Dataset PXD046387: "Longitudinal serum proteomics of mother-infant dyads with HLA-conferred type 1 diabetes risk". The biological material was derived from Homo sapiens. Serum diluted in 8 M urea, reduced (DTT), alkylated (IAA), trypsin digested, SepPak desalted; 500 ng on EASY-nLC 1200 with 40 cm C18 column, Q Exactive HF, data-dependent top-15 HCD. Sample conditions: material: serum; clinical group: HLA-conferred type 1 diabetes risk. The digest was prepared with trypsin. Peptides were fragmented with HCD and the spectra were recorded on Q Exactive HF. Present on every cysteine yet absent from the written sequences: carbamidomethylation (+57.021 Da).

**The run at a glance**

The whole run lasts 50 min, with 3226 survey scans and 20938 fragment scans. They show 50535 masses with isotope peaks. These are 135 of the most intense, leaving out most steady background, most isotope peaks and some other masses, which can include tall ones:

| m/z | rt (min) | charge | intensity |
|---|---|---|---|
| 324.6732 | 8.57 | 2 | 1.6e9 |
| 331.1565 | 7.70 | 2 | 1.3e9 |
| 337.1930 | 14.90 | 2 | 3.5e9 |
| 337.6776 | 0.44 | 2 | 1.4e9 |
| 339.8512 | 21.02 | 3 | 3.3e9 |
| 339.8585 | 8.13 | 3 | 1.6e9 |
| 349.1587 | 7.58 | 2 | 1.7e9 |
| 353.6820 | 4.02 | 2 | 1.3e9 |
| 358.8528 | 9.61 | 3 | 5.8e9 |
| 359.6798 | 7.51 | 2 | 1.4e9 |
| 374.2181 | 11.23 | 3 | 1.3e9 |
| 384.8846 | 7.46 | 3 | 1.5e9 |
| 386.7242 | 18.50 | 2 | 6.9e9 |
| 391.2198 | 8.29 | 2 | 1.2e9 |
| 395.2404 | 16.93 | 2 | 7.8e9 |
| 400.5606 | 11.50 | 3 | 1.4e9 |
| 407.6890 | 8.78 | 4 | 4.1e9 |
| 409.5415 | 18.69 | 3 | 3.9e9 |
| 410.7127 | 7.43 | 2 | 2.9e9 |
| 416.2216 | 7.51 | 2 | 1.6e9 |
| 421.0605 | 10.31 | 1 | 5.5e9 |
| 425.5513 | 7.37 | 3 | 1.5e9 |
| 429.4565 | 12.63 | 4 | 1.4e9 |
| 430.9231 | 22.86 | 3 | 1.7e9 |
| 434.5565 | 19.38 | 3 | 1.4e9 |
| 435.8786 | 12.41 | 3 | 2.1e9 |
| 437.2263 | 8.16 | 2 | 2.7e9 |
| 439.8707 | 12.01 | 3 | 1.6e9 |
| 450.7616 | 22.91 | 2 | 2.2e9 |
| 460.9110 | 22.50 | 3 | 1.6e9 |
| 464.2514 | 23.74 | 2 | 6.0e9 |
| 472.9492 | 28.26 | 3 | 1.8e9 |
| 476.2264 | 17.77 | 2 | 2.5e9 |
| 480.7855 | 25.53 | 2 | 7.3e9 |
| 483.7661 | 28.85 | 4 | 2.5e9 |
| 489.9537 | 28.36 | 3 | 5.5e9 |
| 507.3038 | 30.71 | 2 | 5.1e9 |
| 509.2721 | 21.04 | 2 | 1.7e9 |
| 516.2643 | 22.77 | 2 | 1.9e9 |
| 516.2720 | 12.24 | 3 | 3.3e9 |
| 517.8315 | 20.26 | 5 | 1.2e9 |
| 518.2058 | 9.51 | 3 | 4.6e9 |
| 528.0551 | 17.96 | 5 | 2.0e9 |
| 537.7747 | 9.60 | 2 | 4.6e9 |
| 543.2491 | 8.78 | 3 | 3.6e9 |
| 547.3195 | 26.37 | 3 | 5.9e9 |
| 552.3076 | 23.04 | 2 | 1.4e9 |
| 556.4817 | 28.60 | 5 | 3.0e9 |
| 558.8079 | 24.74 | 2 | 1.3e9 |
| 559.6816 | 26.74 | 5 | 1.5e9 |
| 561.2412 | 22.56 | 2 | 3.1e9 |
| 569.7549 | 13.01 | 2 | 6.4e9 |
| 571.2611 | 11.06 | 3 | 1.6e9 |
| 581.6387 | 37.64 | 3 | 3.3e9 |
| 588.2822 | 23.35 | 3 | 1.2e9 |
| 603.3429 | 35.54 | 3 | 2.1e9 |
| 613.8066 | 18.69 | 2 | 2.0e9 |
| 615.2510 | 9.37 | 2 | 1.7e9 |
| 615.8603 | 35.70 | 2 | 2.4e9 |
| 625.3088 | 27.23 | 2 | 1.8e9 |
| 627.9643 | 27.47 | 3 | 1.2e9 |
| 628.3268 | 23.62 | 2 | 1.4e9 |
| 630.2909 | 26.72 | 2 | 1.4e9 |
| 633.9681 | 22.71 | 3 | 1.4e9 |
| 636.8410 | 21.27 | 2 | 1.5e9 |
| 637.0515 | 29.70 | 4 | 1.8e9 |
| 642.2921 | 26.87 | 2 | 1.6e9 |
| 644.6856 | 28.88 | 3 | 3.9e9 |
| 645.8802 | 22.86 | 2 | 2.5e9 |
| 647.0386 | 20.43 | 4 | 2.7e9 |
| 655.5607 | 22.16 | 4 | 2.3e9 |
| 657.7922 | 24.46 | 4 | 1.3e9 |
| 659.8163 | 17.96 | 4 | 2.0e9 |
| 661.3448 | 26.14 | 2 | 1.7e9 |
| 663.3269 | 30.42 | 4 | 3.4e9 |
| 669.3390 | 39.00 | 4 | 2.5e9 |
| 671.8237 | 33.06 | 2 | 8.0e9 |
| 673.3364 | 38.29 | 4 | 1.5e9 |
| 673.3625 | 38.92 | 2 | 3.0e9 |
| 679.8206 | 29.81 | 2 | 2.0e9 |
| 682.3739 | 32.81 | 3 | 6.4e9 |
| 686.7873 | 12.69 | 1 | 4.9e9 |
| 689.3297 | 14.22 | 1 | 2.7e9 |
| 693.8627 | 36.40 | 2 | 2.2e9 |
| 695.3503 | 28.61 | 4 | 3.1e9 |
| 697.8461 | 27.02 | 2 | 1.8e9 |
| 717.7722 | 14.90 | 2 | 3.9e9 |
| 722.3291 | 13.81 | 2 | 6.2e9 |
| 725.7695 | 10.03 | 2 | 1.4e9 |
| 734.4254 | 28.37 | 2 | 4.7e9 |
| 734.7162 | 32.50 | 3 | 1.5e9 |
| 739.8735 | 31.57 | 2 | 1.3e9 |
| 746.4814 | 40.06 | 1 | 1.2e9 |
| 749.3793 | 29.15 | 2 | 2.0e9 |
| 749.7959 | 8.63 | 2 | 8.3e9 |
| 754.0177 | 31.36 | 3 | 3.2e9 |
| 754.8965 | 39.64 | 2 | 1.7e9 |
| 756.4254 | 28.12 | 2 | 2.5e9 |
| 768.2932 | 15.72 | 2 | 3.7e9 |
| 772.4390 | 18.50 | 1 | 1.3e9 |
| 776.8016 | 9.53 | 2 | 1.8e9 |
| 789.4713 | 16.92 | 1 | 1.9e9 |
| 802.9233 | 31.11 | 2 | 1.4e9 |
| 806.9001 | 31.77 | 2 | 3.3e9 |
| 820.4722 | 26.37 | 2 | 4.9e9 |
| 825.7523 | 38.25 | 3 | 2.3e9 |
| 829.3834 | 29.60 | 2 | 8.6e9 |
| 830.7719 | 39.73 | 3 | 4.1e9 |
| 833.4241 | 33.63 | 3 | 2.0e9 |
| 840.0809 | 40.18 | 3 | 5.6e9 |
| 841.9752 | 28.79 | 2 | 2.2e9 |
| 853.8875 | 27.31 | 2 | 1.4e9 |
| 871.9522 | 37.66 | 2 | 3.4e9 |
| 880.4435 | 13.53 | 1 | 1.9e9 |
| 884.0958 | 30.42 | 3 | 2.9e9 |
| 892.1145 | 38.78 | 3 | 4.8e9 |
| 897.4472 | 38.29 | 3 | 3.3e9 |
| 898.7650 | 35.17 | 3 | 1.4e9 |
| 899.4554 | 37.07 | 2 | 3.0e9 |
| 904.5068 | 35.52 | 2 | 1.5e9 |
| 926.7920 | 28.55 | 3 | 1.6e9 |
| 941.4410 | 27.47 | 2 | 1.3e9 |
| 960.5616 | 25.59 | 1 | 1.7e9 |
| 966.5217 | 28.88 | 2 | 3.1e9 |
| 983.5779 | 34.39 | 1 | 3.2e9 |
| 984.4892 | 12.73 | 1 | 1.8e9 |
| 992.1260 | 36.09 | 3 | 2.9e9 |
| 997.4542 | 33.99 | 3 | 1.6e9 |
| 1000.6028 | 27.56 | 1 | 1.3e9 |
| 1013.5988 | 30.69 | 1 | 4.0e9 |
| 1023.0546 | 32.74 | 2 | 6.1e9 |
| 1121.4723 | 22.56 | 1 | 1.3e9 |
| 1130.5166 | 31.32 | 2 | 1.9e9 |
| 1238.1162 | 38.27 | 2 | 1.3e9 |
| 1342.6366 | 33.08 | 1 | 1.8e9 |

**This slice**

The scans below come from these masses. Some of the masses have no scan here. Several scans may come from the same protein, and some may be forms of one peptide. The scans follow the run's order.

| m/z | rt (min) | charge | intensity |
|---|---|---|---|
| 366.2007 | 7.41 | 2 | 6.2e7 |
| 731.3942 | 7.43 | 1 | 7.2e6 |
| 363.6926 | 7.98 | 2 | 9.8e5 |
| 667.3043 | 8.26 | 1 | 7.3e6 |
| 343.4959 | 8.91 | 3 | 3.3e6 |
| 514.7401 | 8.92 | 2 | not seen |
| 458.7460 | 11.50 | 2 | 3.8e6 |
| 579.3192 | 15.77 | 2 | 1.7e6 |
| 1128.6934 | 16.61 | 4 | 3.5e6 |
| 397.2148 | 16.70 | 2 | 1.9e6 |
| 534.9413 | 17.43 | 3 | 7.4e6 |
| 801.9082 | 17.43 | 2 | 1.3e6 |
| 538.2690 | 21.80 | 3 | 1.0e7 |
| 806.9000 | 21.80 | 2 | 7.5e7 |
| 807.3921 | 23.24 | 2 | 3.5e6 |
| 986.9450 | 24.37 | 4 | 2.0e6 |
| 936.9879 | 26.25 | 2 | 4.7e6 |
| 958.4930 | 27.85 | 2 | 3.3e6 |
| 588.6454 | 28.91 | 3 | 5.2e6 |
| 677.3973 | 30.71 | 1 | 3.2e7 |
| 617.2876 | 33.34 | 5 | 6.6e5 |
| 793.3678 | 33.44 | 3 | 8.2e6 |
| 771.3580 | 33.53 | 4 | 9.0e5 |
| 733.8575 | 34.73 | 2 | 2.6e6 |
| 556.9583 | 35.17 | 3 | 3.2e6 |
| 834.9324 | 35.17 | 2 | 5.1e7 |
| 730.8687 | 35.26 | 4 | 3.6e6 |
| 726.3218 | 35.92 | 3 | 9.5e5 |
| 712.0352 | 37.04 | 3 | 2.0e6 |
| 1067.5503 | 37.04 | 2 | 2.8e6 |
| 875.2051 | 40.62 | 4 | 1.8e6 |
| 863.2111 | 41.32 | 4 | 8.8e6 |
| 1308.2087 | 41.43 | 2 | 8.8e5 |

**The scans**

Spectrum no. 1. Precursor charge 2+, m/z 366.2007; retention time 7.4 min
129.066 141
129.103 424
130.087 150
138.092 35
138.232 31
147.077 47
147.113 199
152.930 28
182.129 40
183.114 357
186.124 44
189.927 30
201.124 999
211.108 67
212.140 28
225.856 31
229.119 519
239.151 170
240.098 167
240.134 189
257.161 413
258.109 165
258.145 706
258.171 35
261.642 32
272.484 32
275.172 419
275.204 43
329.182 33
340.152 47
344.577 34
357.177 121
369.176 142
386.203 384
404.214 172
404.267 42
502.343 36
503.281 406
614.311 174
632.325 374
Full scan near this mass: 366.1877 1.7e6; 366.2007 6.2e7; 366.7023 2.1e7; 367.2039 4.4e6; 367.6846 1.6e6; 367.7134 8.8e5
Peak assignments:
201.124  a2
258.145  y3-NH3
229.119  b2
129.103  y1-H2O
275.172  y3
257.161  y3-H2O
503.281  y5
386.203  y4-H2O
632.325  y6
147.113  y1
614.311  y6-H2O
404.214  y4
240.098  internal EAG-H2O
258.109  internal EAG
130.087  y1-NH3
129.066  internal AG
357.177  internal VEAG
211.108  b2-H2O
186.124  y2-H2O
ID: VEVEAGK - very strong, 99%
Protein: Metal transporter CNNM2 (CNNM2, Q9H8M5) (or a close relative)

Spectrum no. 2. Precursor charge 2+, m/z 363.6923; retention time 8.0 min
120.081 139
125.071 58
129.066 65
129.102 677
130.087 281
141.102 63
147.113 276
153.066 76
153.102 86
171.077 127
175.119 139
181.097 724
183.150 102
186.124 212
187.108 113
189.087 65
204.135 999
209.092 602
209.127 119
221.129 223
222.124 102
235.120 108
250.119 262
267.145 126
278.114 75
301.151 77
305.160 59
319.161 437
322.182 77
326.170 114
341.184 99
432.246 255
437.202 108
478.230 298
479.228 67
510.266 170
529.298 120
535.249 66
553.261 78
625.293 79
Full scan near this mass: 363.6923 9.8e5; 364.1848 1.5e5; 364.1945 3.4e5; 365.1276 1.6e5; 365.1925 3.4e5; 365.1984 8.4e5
Peak assignments:
204.135  y2
129.102  y1-H2O
319.161  y3
130.087  y1-NH3
147.113  y1
432.246  y4
186.124  y2-H2O
267.145  a3
529.298  y5
326.170  internal PID
187.108  y2-NH3
301.151  y3-H2O
278.114  b3-NH3
ID: NT[-18.0106]PIDGK - strong, 90%
Protein: Complement component C8 beta chain (C8B, P07358)

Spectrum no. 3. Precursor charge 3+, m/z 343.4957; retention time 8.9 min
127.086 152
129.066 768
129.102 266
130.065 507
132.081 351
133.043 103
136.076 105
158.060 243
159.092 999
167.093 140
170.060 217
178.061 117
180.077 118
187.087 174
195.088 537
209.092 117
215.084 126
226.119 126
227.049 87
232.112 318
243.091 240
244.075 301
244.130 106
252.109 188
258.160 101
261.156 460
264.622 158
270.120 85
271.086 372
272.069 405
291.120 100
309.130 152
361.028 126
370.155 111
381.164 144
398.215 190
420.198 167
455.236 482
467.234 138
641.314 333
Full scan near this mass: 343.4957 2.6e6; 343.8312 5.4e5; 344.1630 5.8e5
Peak assignments:
159.092  imm. W
455.236  y4
261.156  y2
272.069  b2-NH3
271.086  b2-H2O
641.314  y5
129.102  y1-H2O
398.215  y3
309.130  internal GHN
381.164  internal WGH
370.155  b3-H2O
244.130  y2-NH3
133.043  imm. C(cam)
ID: QCVWGHNK - very strong, 99%
Protein: Peptidase inhibitor 16 (PI16, Q6UXB8)

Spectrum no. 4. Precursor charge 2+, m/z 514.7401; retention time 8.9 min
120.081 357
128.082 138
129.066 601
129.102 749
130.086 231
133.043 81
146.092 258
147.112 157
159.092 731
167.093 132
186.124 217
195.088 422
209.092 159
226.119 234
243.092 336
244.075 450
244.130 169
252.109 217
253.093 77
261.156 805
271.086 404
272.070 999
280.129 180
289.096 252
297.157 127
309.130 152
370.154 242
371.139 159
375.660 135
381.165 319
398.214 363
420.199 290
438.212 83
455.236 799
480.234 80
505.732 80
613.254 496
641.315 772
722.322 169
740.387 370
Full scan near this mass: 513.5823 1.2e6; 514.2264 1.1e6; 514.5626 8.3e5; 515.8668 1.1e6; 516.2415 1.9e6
Same neutral mass as scan 3, at another charge and at about the same time. The peaks in common include that scan's y2, y3, y4 and y5.
Peak assignments:
272.070  b2-NH3
261.156  y2
455.236  y4
641.315  y5
129.102  y1-H2O
159.092  imm. W
613.254  b5-H2O
195.088  internal GH
271.086  b2-H2O
740.387  y6
398.214  y3
381.165  internal WGH
289.096  b2
370.154  b3-H2O
130.086  y1-NH3
252.109  internal HN
244.130  y2-NH3
371.139  b3-NH3
147.112  y1
309.130  internal GHN
375.660  b6-H2O++
167.093  internal GH-CO
438.212  y4-NH3
133.043  imm. C(cam)
480.234  internal VWGH
505.732  prec-H2O++
ID: QCVWGHNK - very strong, 99%
Protein: Peptidase inhibitor 16 (PI16, Q6UXB8)

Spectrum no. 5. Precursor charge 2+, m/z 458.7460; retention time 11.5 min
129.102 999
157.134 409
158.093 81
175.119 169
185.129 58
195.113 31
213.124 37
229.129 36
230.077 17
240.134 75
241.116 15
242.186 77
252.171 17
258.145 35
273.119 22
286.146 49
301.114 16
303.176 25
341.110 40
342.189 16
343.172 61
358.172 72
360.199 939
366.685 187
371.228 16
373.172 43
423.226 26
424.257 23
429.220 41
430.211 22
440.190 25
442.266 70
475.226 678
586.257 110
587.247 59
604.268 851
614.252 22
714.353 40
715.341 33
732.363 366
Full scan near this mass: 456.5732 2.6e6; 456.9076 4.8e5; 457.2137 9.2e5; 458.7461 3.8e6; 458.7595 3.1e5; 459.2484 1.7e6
Peak assignments: no assignments
ID: no reliable match

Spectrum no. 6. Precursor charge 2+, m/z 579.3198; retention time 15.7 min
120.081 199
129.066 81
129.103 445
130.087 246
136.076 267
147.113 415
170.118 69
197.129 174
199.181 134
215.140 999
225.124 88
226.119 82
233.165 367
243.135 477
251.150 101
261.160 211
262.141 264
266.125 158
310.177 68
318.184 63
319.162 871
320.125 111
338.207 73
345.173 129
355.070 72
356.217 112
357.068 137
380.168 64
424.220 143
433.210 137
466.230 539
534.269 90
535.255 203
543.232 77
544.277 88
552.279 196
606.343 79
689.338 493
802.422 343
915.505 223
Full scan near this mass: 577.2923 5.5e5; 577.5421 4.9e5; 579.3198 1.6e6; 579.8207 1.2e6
Peak assignments:
215.140  a2
689.338  y5
243.135  b2
129.103  y1-H2O
147.113  y1
802.422  y6
136.076  imm. Y
130.087  y1-NH3
915.505  y7
535.255  y4-NH3
552.279  y4
266.125  internal HQ
424.220  y3
345.173  y5++
356.217  b3
251.150  internal IH
534.269  y4-H2O
225.124  b2-H2O
543.232  internal HQNY
338.207  b3-H2O
310.177  y2
380.168  internal HQN
ID: EIIIHQNYK - very strong, 99%
Protein: Plasma kallikrein (KLKB1, P03952)

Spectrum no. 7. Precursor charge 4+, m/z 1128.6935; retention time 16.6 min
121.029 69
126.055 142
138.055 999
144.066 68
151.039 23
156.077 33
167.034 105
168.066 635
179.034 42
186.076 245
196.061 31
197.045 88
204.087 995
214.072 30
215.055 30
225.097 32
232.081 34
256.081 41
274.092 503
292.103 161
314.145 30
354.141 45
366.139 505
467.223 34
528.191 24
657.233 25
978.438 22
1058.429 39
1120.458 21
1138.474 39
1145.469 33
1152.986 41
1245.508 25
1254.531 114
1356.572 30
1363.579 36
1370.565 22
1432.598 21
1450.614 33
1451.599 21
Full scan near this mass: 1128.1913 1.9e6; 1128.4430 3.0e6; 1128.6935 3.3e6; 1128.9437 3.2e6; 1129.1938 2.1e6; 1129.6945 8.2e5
Peak assignments:
138.055  HexNAc fragment
204.087  HexNAc
168.066  HexNAc-2H2O
366.139  HexHexNAc
274.092  NeuAc-H2O
186.076  HexNAc-H2O
292.103  NeuAc
1254.531  Y1++
144.066  HexNAc fragment
354.141  b3
1152.986  Y0++
1138.474  b9
1363.579  b11
467.223  b4
156.077  y1
1450.614  b12
225.097  b2
314.145  y3
657.233  HexHexNAcNeuAc
528.191  Hex2HexNAc
978.438  b8
1120.458  b9-H2O
1432.598  b12-H2O
ID: SHEIWTHSCPQSPGN[+2204.7724]GTDASH via the M+2 peak - strong, 90%
Protein: Sex hormone-binding globulin (SHBG, P04278)

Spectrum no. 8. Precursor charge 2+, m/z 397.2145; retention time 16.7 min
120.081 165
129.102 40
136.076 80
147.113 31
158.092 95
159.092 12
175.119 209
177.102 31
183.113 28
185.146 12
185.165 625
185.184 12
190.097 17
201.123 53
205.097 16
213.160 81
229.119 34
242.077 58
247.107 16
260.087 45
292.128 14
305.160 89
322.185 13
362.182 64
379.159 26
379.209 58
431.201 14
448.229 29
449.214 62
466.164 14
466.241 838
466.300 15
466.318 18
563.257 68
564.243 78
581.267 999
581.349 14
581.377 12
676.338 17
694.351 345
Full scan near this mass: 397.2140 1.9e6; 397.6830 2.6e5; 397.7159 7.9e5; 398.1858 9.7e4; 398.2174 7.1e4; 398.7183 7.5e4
Peak assignments:
581.267  y5
466.241  y4
185.165  a2
694.351  y6
175.119  y1
120.081  imm. F
158.092  y1-NH3
305.160  y2-NH3
213.160  b2
564.243  y5-NH3
563.257  y5-H2O
362.182  y3-NH3
449.214  y4-NH3
379.209  y3
242.077  internal DSG-H2O
201.123  internal LD-CO
260.087  internal DSG
229.119  internal LD
177.102  internal GF-CO
448.229  y4-H2O
676.338  y6-H2O
205.097  internal GF
292.128  internal SGF
322.185  y2
ID: VLDSGFR - very strong, 99%
Protein: Polymeric immunoglobulin receptor (PIGR, P01833)

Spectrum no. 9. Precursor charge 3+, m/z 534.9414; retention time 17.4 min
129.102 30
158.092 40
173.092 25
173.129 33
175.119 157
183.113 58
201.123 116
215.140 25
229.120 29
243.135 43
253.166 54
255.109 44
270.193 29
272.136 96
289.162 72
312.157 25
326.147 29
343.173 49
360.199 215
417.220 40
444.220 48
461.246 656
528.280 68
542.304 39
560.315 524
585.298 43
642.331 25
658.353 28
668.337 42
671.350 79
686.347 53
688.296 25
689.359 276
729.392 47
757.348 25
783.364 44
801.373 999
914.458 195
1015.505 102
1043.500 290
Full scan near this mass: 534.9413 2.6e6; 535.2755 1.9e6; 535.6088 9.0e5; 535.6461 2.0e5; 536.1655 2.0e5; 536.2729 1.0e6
Peak assignments:
801.373  b7
461.246  y4
560.315  y5
1043.500  b9
689.359  y6
360.199  y3
914.458  b8
175.119  y1
201.123  internal VT
1015.505  a9
272.136  y2-NH3
671.350  y6-H2O
289.162  y2
528.280  b4
183.113  internal VT-H2O
253.166  b2-NH3
686.347  b6
343.173  y3-NH3
444.220  y4-NH3
783.364  b7-H2O
243.135  internal LE
585.298  b5
668.337  b6-H2O
158.092  y1-NH3
542.304  y5-H2O
173.129  internal VT-CO
229.120  internal DL
270.193  b2
658.353  a6
173.092  internal TA
215.140  internal LE-CO
ID: IREEGTDLEVTANR - very strong, 99%
Protein: Pregnancy zone protein (PZP, P20742)

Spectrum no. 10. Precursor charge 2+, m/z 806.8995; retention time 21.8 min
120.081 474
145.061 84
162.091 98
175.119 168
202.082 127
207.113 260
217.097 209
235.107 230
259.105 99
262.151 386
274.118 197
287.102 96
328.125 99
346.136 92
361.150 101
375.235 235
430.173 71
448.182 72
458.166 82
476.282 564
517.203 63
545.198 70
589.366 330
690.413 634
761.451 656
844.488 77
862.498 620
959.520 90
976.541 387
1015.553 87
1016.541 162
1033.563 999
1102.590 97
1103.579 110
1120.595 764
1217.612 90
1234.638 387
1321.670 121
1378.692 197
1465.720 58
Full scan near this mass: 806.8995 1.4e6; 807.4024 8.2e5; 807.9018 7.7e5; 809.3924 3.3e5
Peak assignments:
1033.563  y10
1120.595  y11
761.451  y7
690.413  y6
862.498  y8
476.282  y4
120.081  imm. F
976.541  y9
1234.638  y12
262.151  y2
589.366  y5
207.113  a2
375.235  y3
235.107  b2
217.097  b2-H2O
1378.692  y14
274.118  b3-H2O
175.119  y1
1016.541  y10-NH3
202.082  internal SN
1321.670  y13
361.150  b4-H2O
259.105  internal GSN
1102.590  y11-H2O
346.136  internal SGSN
1217.612  y12-NH3
959.520  y9-NH3
1015.553  y10-H2O
145.061  internal SG
844.488  y8-H2O
1465.720  y15
ID: FSGSNSGNTATLTISR - very strong, 99%
Protein: Immunoglobulin lambda variable 3-9 (IGLV3-9, A0A075B6K5) (or a close relative)

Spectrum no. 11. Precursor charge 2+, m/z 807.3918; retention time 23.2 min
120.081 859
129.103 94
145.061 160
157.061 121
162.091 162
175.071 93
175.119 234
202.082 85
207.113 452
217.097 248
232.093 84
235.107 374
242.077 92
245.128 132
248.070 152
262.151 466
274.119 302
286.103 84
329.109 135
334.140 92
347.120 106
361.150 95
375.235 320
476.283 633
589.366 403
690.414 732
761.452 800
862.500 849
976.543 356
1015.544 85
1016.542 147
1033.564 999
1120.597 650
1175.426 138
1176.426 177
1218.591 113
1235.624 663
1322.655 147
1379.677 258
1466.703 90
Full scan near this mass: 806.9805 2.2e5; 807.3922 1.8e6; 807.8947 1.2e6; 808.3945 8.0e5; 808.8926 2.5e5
Relative to scan 10, this peptide measures about 0.98 Da heavier. Recurring here: scan 10's y4, y5, y6, y7, y8, y9, y10 and y11. Shifted by that mass: scan 10's y12 to 1235.624, y13 to 1322.655, y14 to 1379.677, y15 to 1466.703.
Peak assignments:
1033.564  y10
120.081  imm. F
862.500  y8
761.452  y7
690.414  y6
1235.624  y12
1120.597  y11
476.283  y4
262.151  y2
207.113  a2
589.366  y5
235.107  b2
976.543  y9
375.235  y3
274.119  b3-H2O
1379.677  y14
217.097  b2-H2O
175.119  y1
145.061  internal SG
1322.655  y13
1016.542  y10-NH3
245.128  y2-NH3
1218.591  y12-NH3
347.120  internal SGSN[+0.9840]
361.150  b4-H2O
1466.703  y15
1015.544  y10-H2O
232.093  internal SGS
ID: FSGSN[+0.9840]SGNTATLTISR - very strong, 99%
Protein: Immunoglobulin lambda variable 3-9 (IGLV3-9, A0A075B6K5) (or a close relative)

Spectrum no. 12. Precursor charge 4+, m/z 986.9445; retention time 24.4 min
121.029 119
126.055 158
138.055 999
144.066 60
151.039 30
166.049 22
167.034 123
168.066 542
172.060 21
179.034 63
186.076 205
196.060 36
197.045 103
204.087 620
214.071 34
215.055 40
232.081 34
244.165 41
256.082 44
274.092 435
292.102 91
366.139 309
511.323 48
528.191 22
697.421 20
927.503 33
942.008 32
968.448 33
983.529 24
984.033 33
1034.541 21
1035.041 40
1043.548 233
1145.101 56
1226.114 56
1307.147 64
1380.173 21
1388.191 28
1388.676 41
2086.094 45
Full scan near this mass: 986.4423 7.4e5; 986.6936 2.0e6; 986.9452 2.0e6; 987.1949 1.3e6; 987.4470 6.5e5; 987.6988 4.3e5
Peak assignments:
138.055  HexNAc fragment
204.087  HexNAc
168.066  HexNAc-2H2O
274.092  NeuAc-H2O
366.139  HexHexNAc
1043.548  Y1++
186.076  HexNAc-H2O
292.102  NeuAc
1307.147  Y4++
144.066  HexNAc fragment
1226.114  Y3++
1145.101  Y2++
511.323  y5
2086.094  Y1
244.165  y2
927.503  y9
942.008  Y0++
1388.191  Y5++
528.191  Hex2HexNAc
697.421  y7
ID: LHINHNN[+2059.7349]LTESVGPLPK via the M+2 peak - strong, 90%
Protein: Lumican (LUM, P51884)

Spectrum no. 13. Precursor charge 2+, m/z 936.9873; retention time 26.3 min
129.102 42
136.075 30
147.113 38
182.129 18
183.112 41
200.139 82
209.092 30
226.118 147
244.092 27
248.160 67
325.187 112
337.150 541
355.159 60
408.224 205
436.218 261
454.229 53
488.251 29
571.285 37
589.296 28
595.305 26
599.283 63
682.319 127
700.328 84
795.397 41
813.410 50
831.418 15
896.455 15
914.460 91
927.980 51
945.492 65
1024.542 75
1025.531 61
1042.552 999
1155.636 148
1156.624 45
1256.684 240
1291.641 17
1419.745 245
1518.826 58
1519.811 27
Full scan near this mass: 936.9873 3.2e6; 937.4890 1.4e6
Peak assignments:
1042.552  y9
337.150  b3-H2O
436.218  b4-H2O
1419.745  y12
1256.684  y11
1155.636  y10
226.118  internal PQ
682.319  internal PPSRDE
325.187  internal PQV
700.328  b6-H2O
1024.542  y9-H2O
248.160  y2
945.492  y8
599.283  b5-H2O
1025.531  b9
355.159  b3
1518.826  y13
454.229  b4
927.980  prec-H2O++
813.410  b14++
129.102  y1-H2O
147.113  y1
136.075  imm. Y
209.092  b2-H2O
488.251  internal PQVY
589.296  internal PQVYT
831.418  b7
ID: EPQVYTLPPSRDELTK - very strong, 99%
Protein: Immunoglobulin gamma-1 heavy chain (P0DOX5) (or a close relative)

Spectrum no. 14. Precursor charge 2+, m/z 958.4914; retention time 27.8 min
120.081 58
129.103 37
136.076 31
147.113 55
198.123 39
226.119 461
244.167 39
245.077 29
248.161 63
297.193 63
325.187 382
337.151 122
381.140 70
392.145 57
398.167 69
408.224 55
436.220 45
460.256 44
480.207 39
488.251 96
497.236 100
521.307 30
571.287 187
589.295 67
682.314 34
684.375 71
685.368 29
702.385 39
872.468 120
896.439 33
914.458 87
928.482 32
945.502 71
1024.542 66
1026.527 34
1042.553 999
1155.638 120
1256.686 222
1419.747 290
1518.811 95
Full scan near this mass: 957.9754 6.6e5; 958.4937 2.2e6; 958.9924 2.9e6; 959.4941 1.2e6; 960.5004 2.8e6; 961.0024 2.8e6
Against scan 13, the neutral mass is about 43.01 Da heavier. Recurring here: scan 13's y1, y2, y8, y9, y10, y11, y12 and y13. Shifted by that mass: that scan's b3 to 398.167, b4 to 497.236.
Peak assignments:
1042.553  y9
226.119  internal PQ
325.187  internal PQV
1419.747  y12
1256.686  y11
872.468  y15++
1155.638  y10
497.236  b4
488.251  internal PQVY
1518.811  y13
945.502  y8
381.140  b3-NH3
398.167  b3
589.295  internal PQVYT
1024.542  y9-H2O
248.161  y2
147.113  y1
480.207  b4-NH3
702.385  internal PQVYTL
198.123  internal PQ-CO
129.103  y1-H2O
682.314  internal PPSRDE
928.482  y8-NH3
136.076  imm. Y
245.077  internal DE
ID: [+43.0058]-EPQVYTLPPSRDELTK - strong, 85%
Protein: Immunoglobulin gamma-1 heavy chain (P0DOX5) (or a close relative)

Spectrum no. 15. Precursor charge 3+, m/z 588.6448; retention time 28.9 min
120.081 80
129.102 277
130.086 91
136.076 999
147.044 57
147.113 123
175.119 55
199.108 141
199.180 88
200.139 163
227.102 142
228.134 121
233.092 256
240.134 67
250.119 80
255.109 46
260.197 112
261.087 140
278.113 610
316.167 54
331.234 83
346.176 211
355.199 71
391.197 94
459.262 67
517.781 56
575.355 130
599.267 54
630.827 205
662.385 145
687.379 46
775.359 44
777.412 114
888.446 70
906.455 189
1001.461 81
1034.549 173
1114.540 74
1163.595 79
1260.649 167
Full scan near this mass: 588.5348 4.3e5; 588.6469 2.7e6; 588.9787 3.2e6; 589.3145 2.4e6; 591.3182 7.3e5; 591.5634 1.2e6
Peak assignments:
136.076  imm. Y
278.113  b2
129.102  y1-H2O
630.827  y11++
906.455  y8
1034.549  y9
1260.649  y11
200.139  internal NI-CO
662.385  y6
227.102  internal PE
199.108  internal PE-CO
261.087  b2-NH3
575.355  y5
147.113  y1
228.134  internal NI
777.412  y7
260.197  y2
391.197  b3
130.086  y1-NH3
331.234  y3
250.119  a2
120.081  imm. F
1163.595  y10
355.199  internal PEK
888.446  y8-H2O
517.781  y9++
599.267  internal PEKED
316.167  internal PFA
ID: YNILPEKEDSPFALK - very strong, 99%
Protein: Pregnancy zone protein (PZP, P20742)

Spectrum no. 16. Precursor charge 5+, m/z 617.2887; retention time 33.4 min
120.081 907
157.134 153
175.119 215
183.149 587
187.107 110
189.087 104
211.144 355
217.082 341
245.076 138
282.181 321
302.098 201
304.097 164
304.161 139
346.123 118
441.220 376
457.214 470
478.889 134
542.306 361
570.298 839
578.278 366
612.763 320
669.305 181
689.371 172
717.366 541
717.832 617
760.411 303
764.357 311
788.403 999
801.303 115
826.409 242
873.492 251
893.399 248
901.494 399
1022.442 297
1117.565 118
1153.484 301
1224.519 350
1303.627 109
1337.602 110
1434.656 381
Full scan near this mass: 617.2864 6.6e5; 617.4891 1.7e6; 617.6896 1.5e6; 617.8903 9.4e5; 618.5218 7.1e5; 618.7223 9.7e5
Peak assignments:
788.403  b7
120.081  imm. F
570.298  b5
717.832  b13++
183.149  internal PL-CO
717.366  b6
457.214  b4
901.494  b8
1434.656  b13
441.220  y3
578.278  y4
542.306  a5
211.144  internal PL
1224.519  y9
217.082  internal TD
282.181  internal PLA
612.763  y9++
764.357  y5
760.411  a7
1153.484  y8
1022.442  y7
873.492  a8
893.399  y6
175.119  y1
302.098  internal DEG
669.305  y10++
689.371  a6
304.097  internal GMD
304.161  y2
245.076  internal DE
478.889  y11+++
346.123  internal TDE
1117.565  b10
1337.602  y10
1303.627  b12
189.087  internal TD-CO
ID: RGENLFAITDEGMDVPLAMEEWHHER - very strong, 99%
Protein: Peptidase inhibitor 16 (PI16, Q6UXB8)

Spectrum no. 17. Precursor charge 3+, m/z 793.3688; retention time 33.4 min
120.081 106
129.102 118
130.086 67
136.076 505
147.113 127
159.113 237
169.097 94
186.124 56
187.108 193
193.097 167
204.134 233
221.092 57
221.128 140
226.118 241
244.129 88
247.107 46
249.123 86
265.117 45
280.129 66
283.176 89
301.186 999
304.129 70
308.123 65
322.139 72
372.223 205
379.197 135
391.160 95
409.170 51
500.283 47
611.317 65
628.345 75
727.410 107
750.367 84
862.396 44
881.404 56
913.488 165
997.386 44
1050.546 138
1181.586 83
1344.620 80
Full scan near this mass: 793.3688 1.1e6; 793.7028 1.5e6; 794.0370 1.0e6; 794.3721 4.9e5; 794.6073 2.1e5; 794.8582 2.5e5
Peak assignments:
301.186  y3
136.076  imm. Y
226.118  b3-H2O
159.113  a2
204.134  y2
372.223  y4
187.108  b2
193.097  internal GY-CO
913.488  y8
221.128  internal TF-CO
1050.546  y9
147.113  y1
129.102  y1-H2O
727.410  y7
120.081  imm. F
169.097  b2-H2O
283.176  y3-H2O
244.129  b3
249.123  internal TF
1181.586  y10
628.345  y6
322.139  internal GYT
304.129  internal GYT-H2O
130.086  y1-NH3
308.123  internal SGY
611.317  y6-NH3
221.092  internal GY
186.124  y2-H2O
409.170  internal SGYT
500.283  y5
247.107  internal YT-H2O
265.117  internal YT
862.396  y14++
ID: VSGYTFTDYYMHWVQQAPGK - very strong, 99%
Protein: Immunoglobulin heavy variable 1-69-2 (IGHV1-69-2, A0A0G2JMI3)

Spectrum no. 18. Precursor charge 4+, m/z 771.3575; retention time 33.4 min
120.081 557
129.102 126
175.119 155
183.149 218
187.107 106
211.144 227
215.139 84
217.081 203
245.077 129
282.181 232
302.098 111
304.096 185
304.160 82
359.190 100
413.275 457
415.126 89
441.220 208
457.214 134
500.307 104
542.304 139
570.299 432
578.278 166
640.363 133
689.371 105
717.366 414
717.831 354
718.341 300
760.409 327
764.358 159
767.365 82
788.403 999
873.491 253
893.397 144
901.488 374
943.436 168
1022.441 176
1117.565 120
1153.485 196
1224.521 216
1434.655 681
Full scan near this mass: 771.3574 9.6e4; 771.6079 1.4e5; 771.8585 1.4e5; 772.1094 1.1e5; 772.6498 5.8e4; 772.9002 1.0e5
Same neutral mass as scan 16, in a different charge state and at about the same time. The peaks in common include that scan's y2, y3, y4, y5, y6, y7, y8 and y9.
Peak assignments:
788.403  b7
1434.655  b13
120.081  imm. F
570.299  b5
717.366  b6
901.488  b8
717.831  b13++
760.409  a7
873.491  a8
282.181  internal PLA
211.144  internal PL
183.149  internal PL-CO
1224.521  y9
441.220  y3
217.081  internal TD
1153.485  y8
304.096  internal GMD
1022.441  y7
578.278  y4
764.358  y5
175.119  y1
893.397  y6
542.304  a5
457.214  b4
245.077  internal DE
1117.565  b10
302.098  internal DEG
689.371  a6
359.190  b6++
215.139  internal IT
767.365  y12++
304.160  y2
ID: RGENLFAITDEGMDVPLAMEEWHHER - very strong, 99%
Protein: Peptidase inhibitor 16 (PI16, Q6UXB8)

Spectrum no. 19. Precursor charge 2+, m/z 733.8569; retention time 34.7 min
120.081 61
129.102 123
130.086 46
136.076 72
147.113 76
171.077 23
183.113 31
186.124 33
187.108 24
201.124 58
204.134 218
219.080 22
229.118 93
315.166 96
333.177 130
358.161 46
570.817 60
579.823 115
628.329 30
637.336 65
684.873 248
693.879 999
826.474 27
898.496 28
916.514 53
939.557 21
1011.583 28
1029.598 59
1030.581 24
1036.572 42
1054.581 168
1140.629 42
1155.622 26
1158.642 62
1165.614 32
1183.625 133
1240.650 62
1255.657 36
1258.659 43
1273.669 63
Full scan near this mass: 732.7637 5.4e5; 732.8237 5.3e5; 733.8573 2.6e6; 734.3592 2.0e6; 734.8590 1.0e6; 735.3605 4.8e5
Peak assignments: no assignments
ID: no confident match

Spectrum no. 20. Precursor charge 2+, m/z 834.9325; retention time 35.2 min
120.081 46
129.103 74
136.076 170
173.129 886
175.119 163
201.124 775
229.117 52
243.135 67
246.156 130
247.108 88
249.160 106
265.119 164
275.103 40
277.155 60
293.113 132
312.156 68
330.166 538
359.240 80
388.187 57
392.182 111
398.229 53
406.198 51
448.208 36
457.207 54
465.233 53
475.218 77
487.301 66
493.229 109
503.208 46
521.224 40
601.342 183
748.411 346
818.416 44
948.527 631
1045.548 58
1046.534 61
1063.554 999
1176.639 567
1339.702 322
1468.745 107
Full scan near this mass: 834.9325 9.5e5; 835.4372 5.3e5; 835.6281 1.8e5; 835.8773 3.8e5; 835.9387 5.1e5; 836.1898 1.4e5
Peak assignments:
1063.554  y9
173.129  a2
201.124  b2
948.527  y8
1176.639  y10
330.166  b3
748.411  y6
1339.702  y11
601.342  y5
136.076  imm. Y
265.119  internal EY-CO
175.119  y1
293.113  internal EY
246.156  y2
392.182  internal YLD
493.229  b4
1468.745  y12
249.160  internal YL-CO
359.240  y3
475.218  b4-H2O
312.156  b3-H2O
243.135  internal LE
487.301  y4
1046.534  y9-NH3
277.155  internal YL
1045.548  y9-H2O
388.187  internal LEY-H2O
465.233  a4
229.117  internal LD
406.198  internal LEY
120.081  imm. F
818.416  y7-NH3
521.224  internal EYLD
275.103  internal EY-H2O
ID: SLEYLDLSFNQIAR - very strong, 99%
Protein: Lumican (LUM, P51884)

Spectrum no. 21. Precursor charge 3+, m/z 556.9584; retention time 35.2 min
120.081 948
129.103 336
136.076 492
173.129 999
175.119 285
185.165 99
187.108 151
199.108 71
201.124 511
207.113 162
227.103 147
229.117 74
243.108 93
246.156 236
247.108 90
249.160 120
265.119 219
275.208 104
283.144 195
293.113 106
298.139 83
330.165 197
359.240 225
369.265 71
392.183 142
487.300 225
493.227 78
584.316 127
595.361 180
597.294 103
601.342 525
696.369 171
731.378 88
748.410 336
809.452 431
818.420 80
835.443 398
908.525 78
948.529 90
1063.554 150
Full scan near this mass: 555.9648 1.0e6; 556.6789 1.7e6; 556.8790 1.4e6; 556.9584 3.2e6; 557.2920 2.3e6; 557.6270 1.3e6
The same neutral mass as scan 20, in a different charge state and at about the same time. The peaks in common include that scan's y1, y2, y3, y4, y5, y6, y8 and y9.
Peak assignments:
173.129  a2
120.081  imm. F
601.342  y5
201.124  b2
136.076  imm. Y
835.443  y7
748.410  y6
175.119  y1
246.156  y2
359.240  y3
487.300  y4
265.119  internal EY-CO
330.165  b3
1063.554  y9
392.183  internal YLD
584.316  y5-NH3
293.113  internal EY
243.108  internal NQ
948.529  y8
731.378  y6-NH3
818.420  y7-NH3
493.227  b4
229.117  internal LD
ID: SLEYLDLSFNQIAR - very strong, 99%
Protein: Lumican (LUM, P51884)

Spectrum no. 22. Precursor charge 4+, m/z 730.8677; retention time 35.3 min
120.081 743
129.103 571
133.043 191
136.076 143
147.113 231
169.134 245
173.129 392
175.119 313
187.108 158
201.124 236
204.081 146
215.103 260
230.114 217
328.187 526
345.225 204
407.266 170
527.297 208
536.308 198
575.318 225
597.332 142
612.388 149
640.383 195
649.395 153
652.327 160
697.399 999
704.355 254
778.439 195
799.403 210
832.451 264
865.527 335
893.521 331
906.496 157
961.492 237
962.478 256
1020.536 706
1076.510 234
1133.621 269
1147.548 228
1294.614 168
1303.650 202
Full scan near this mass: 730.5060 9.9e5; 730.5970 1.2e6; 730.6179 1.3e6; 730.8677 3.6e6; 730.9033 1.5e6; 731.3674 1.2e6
Peak assignments:
120.081  imm. F
175.119  y1
962.478  y7
1076.510  y18++
799.403  y6
133.043  imm. C(cam)
136.076  imm. Y
597.332  y4
ID: KPGASVKVSCKASGYTFTSYAMHWVR via the M+2 peak - weak, 60%
Protein: Immunoglobulin heavy variable 1-3 (IGHV1-3, A0A0C4DH29), if the peptide is right

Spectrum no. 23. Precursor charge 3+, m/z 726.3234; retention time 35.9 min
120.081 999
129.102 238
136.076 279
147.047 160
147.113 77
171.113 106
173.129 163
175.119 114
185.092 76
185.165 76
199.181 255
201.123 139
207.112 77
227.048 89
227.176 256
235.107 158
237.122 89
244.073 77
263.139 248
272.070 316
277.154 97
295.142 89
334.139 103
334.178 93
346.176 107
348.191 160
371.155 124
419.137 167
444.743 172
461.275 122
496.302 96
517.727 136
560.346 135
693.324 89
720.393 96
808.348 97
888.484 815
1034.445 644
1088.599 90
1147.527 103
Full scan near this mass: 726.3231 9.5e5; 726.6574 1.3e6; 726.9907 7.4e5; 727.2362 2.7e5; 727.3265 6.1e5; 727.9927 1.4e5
Peak assignments:
120.081  imm. F
1034.445  y8
272.070  b2
136.076  imm. Y
129.102  y1-H2O
419.137  b3
517.727  y8++
1147.527  y9
808.348  y6
693.324  y5
244.073  a2
147.113  y1
ID: CQ[-17.0265]FFTYSLLPEDCKEEK - weak, 40%
Protein: Plasma kallikrein (KLKB1, P03952), if the peptide is right

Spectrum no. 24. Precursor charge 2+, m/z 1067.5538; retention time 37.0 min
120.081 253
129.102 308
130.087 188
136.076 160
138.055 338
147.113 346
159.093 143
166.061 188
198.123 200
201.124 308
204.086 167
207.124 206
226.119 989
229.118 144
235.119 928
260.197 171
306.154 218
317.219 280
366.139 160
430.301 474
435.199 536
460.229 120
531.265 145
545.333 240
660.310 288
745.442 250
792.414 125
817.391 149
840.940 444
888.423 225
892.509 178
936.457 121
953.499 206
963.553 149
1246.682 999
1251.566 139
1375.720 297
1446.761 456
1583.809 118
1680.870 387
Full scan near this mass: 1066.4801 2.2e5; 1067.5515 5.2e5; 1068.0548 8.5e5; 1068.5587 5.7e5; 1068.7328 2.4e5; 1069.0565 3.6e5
Peak assignments:
1246.682  y11
226.119  internal PQ
235.119  internal PH
435.199  internal PHAE
430.301  y4
1446.761  y13
840.940  y15++
1680.870  y15
147.113  y1
201.124  a2
129.102  y1-H2O
1375.720  y12
660.310  internal PQPHAE
317.219  y3
120.081  imm. F
745.442  y7
545.333  y5
888.423  b8
306.154  internal PHA
207.124  internal PH-CO
953.499  y17++
198.123  internal PQ-CO
130.087  y1-NH3
892.509  y8
260.197  y2
963.553  y9
531.265  internal PQPHA
229.118  b2
159.093  imm. W
792.414  y14++
460.229  internal PQPH
1583.809  y14
ID: DIPQPHAEPWAFSLDLGLK - very strong, 99%
Protein: Sex hormone-binding globulin (SHBG, P04278)

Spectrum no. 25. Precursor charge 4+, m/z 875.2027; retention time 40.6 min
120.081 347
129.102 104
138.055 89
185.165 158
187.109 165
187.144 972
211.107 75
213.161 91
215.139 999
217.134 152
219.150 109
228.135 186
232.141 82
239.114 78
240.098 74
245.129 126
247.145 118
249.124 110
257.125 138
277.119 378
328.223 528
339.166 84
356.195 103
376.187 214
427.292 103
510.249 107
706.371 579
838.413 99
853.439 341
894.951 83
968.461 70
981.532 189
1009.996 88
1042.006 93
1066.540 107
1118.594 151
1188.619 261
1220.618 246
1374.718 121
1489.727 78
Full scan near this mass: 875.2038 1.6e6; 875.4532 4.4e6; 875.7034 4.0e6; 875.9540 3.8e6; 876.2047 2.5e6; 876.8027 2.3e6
Peak assignments:
215.139  b2
187.144  a2
706.371  y6
328.223  b3
277.119  internal FE
120.081  imm. F
853.439  y7
1220.618  y19++
376.187  internal VFE
981.532  y8
228.135  internal VQ
185.165  internal LV-CO
217.134  internal FP-CO
1118.594  y9
257.125  internal QQ
245.129  internal FP
1374.718  y11
247.145  internal VF
249.124  internal FE-CO
219.150  internal VF-CO
510.249  y4
356.195  internal VQQ
427.292  b4
213.161  internal LV
232.141  y2
1489.727  y12
ID: TLLVFEVQQP[+15.9949]FLFVLW[+31.9898]DQQHKFPVFMGR - weak, 40%
Protein: Plasma protease C1 inhibitor (SERPING1, P05155), if the peptide is right

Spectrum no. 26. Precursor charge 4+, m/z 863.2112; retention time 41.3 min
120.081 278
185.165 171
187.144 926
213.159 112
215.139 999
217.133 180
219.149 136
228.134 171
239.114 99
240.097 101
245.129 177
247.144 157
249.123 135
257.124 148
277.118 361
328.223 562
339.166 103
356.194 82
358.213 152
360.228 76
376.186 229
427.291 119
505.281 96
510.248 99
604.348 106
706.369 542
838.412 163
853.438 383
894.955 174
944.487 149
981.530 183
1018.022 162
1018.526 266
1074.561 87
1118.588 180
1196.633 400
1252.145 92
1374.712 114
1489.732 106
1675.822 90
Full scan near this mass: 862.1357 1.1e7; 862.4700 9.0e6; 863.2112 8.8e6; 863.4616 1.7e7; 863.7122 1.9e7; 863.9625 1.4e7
Peak assignments:
215.139  b2
187.144  a2
328.223  b3
706.369  y6
1196.633  y19++
853.438  y7
277.118  internal FE
120.081  imm. F
1018.526  y16++ isotope
376.186  internal VFE
981.530  y8
1118.588  y9
217.133  internal PF-CO
245.129  internal PF
894.955  y14++
228.134  internal VQ
185.165  internal LV-CO
838.412  y13++
1018.022  y16++
247.144  internal VF
358.213  internal PFL
944.487  y15++
257.124  internal QQ
219.149  internal VF-CO
249.123  internal FE-CO
427.291  b4
1374.712  y11
213.159  internal LV
604.348  internal PFLFV
1489.732  y12
510.248  y4
505.281  internal PFLF
1252.145  y20-NH3++
1675.822  y13
1074.561  y17++
356.194  internal VQQ
360.228  internal LVF
ID: TLLVFEVQQPFLFVLWDQQHKFPVFMGR - very strong, 99%
Protein: Plasma protease C1 inhibitor (SERPING1, P05155)

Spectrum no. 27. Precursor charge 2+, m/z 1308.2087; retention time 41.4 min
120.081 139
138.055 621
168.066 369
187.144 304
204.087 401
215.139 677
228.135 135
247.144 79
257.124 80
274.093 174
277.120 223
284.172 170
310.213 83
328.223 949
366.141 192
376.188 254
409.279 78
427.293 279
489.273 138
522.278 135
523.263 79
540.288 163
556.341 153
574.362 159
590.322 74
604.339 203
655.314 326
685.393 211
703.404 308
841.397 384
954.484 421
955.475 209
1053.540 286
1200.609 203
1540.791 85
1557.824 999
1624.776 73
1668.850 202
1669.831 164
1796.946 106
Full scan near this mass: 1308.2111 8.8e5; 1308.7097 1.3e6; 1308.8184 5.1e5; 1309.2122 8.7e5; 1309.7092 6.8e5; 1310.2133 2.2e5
Against scan 26, the neutral mass is about 834.41 Da lighter. Shared peaks include that scan's b2, b3 and b4. Shifted by that mass: scan 26's y9 to 284.172 (y2 here), y11 to 540.288 (y4 here), y12 to 655.314 (y5 here), y13 to 841.397 (y6 here).
Peak assignments:
1557.824  y12
328.223  b3
215.139  b2
954.484  y7
841.397  y6
655.314  y5
703.404  b6
187.144  a2
1053.540  y8
427.293  b4
376.188  internal VFE
277.120  internal FE
685.393  b6-H2O
1200.609  y9
1668.850  y13-NH3
284.172  y2
540.288  y4
574.362  b5
120.081  imm. F
489.273  internal LVFE
522.278  y4-H2O
228.135  internal VQ
1540.791  y12-NH3
310.213  b3-H2O
257.124  internal QQ
247.144  internal VF
523.263  y4-NH3
409.279  b4-H2O
ID: TLLVFEVQQPFLFVLWDQQHK - very strong, 99%
Protein: Plasma protease C1 inhibitor (SERPING1, P05155)

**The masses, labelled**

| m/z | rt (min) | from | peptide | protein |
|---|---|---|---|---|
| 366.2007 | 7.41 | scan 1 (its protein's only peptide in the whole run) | VEVEAGK | CNNM2 (or a close relative) (rests on one peptide) |
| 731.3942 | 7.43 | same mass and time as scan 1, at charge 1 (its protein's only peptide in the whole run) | VEVEAGK | CNNM2 (or a close relative) (rests on one peptide) |
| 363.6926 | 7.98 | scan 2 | NT[-18.0106]PIDGK | C8B |
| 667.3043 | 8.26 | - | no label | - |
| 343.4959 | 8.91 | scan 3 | QCVWGHNK | PI16 |
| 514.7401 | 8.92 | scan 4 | QCVWGHNK | PI16 |
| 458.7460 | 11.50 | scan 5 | no label | - |
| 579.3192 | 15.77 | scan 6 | EIIIHQNYK | KLKB1 |
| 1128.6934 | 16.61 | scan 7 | SHEIWTHSCPQSPGN[+2204.7724]GTDASH via the M+2 peak | SHBG |
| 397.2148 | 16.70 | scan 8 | VLDSGFR | PIGR |
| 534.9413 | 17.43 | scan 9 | IREEGTDLEVTANR | PZP |
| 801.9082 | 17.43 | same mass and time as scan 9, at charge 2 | IREEGTDLEVTANR | PZP |
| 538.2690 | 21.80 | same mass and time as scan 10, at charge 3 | FSGSNSGNTATLTISR | IGLV3-9 (or a close relative) |
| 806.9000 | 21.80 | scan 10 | FSGSNSGNTATLTISR | IGLV3-9 (or a close relative) |
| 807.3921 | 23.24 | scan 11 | FSGSN[+0.9840]SGNTATLTISR | IGLV3-9 (or a close relative) |
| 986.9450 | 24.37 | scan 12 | LHINHNN[+2059.7349]LTESVGPLPK via the M+2 peak | LUM |
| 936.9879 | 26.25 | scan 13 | EPQVYTLPPSRDELTK | Immunoglobulin gamma-1 heavy chain (P0DOX5) (or a close relative) |
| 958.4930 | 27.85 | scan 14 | [+43.0058]-EPQVYTLPPSRDELTK | Immunoglobulin gamma-1 heavy chain (P0DOX5) (or a close relative) |
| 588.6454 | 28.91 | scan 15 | YNILPEKEDSPFALK | PZP |
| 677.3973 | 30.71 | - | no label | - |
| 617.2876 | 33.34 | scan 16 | RGENLFAITDEGMDVPLAMEEWHHER | PI16 |
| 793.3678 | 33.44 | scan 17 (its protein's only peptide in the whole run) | VSGYTFTDYYMHWVQQAPGK | IGHV1-69-2 (rests on one peptide) |
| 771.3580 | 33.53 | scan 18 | RGENLFAITDEGMDVPLAMEEWHHER | PI16 |
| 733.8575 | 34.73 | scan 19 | no label | - |
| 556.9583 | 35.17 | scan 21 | SLEYLDLSFNQIAR | LUM |
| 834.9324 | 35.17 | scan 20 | SLEYLDLSFNQIAR | LUM |
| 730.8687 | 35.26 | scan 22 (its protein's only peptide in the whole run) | KPGASVKVSCKASGYTFTSYAMHWVR via the M+2 peak (uncertain) | IGHV1-3, if the peptide is right (rests on one peptide) |
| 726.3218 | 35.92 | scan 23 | CQ[-17.0265]FFTYSLLPEDCKEEK (only a guess) | KLKB1, if the peptide is right |
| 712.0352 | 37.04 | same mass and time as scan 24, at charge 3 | DIPQPHAEPWAFSLDLGLK | SHBG |
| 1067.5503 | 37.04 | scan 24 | DIPQPHAEPWAFSLDLGLK | SHBG |
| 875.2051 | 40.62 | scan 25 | TLLVFEVQQP[+15.9949]FLFVLW[+31.9898]DQQHKFPVFMGR (only a guess) | SERPING1, if the peptide is right |
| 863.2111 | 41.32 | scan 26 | TLLVFEVQQPFLFVLWDQQHKFPVFMGR | SERPING1 |
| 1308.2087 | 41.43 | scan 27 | TLLVFEVQQPFLFVLWDQQHK | SERPING1 |

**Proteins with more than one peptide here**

- Scans 3, 4, 16 and 18: 2 peptides of Peptidase inhibitor 16 (PI16, Q6UXB8). These scans cover residues 73-80 and 85-110 of its 463 residues.
- Scans 7 and 24: 2 peptides of Sex hormone-binding globulin (SHBG, P04278). These scans cover residues 239-257 and 382-402 of its 402 residues.
- Scans 9 and 15: 2 peptides of Pregnancy zone protein (PZP, P20742). These scans cover residues 322-335 and 1336-1350 of its 1482 residues.
- Scans 12, 20 and 21: 2 peptides of Lumican (LUM, P51884). These scans cover residues 121-137 and 185-198 of its 338 residues.
- Scans 26 and 27: 2 peptides of Plasma protease C1 inhibitor (SERPING1, P05155). These scans cover residues 467-494 of its 500 residues. Scan 25 may belong here too.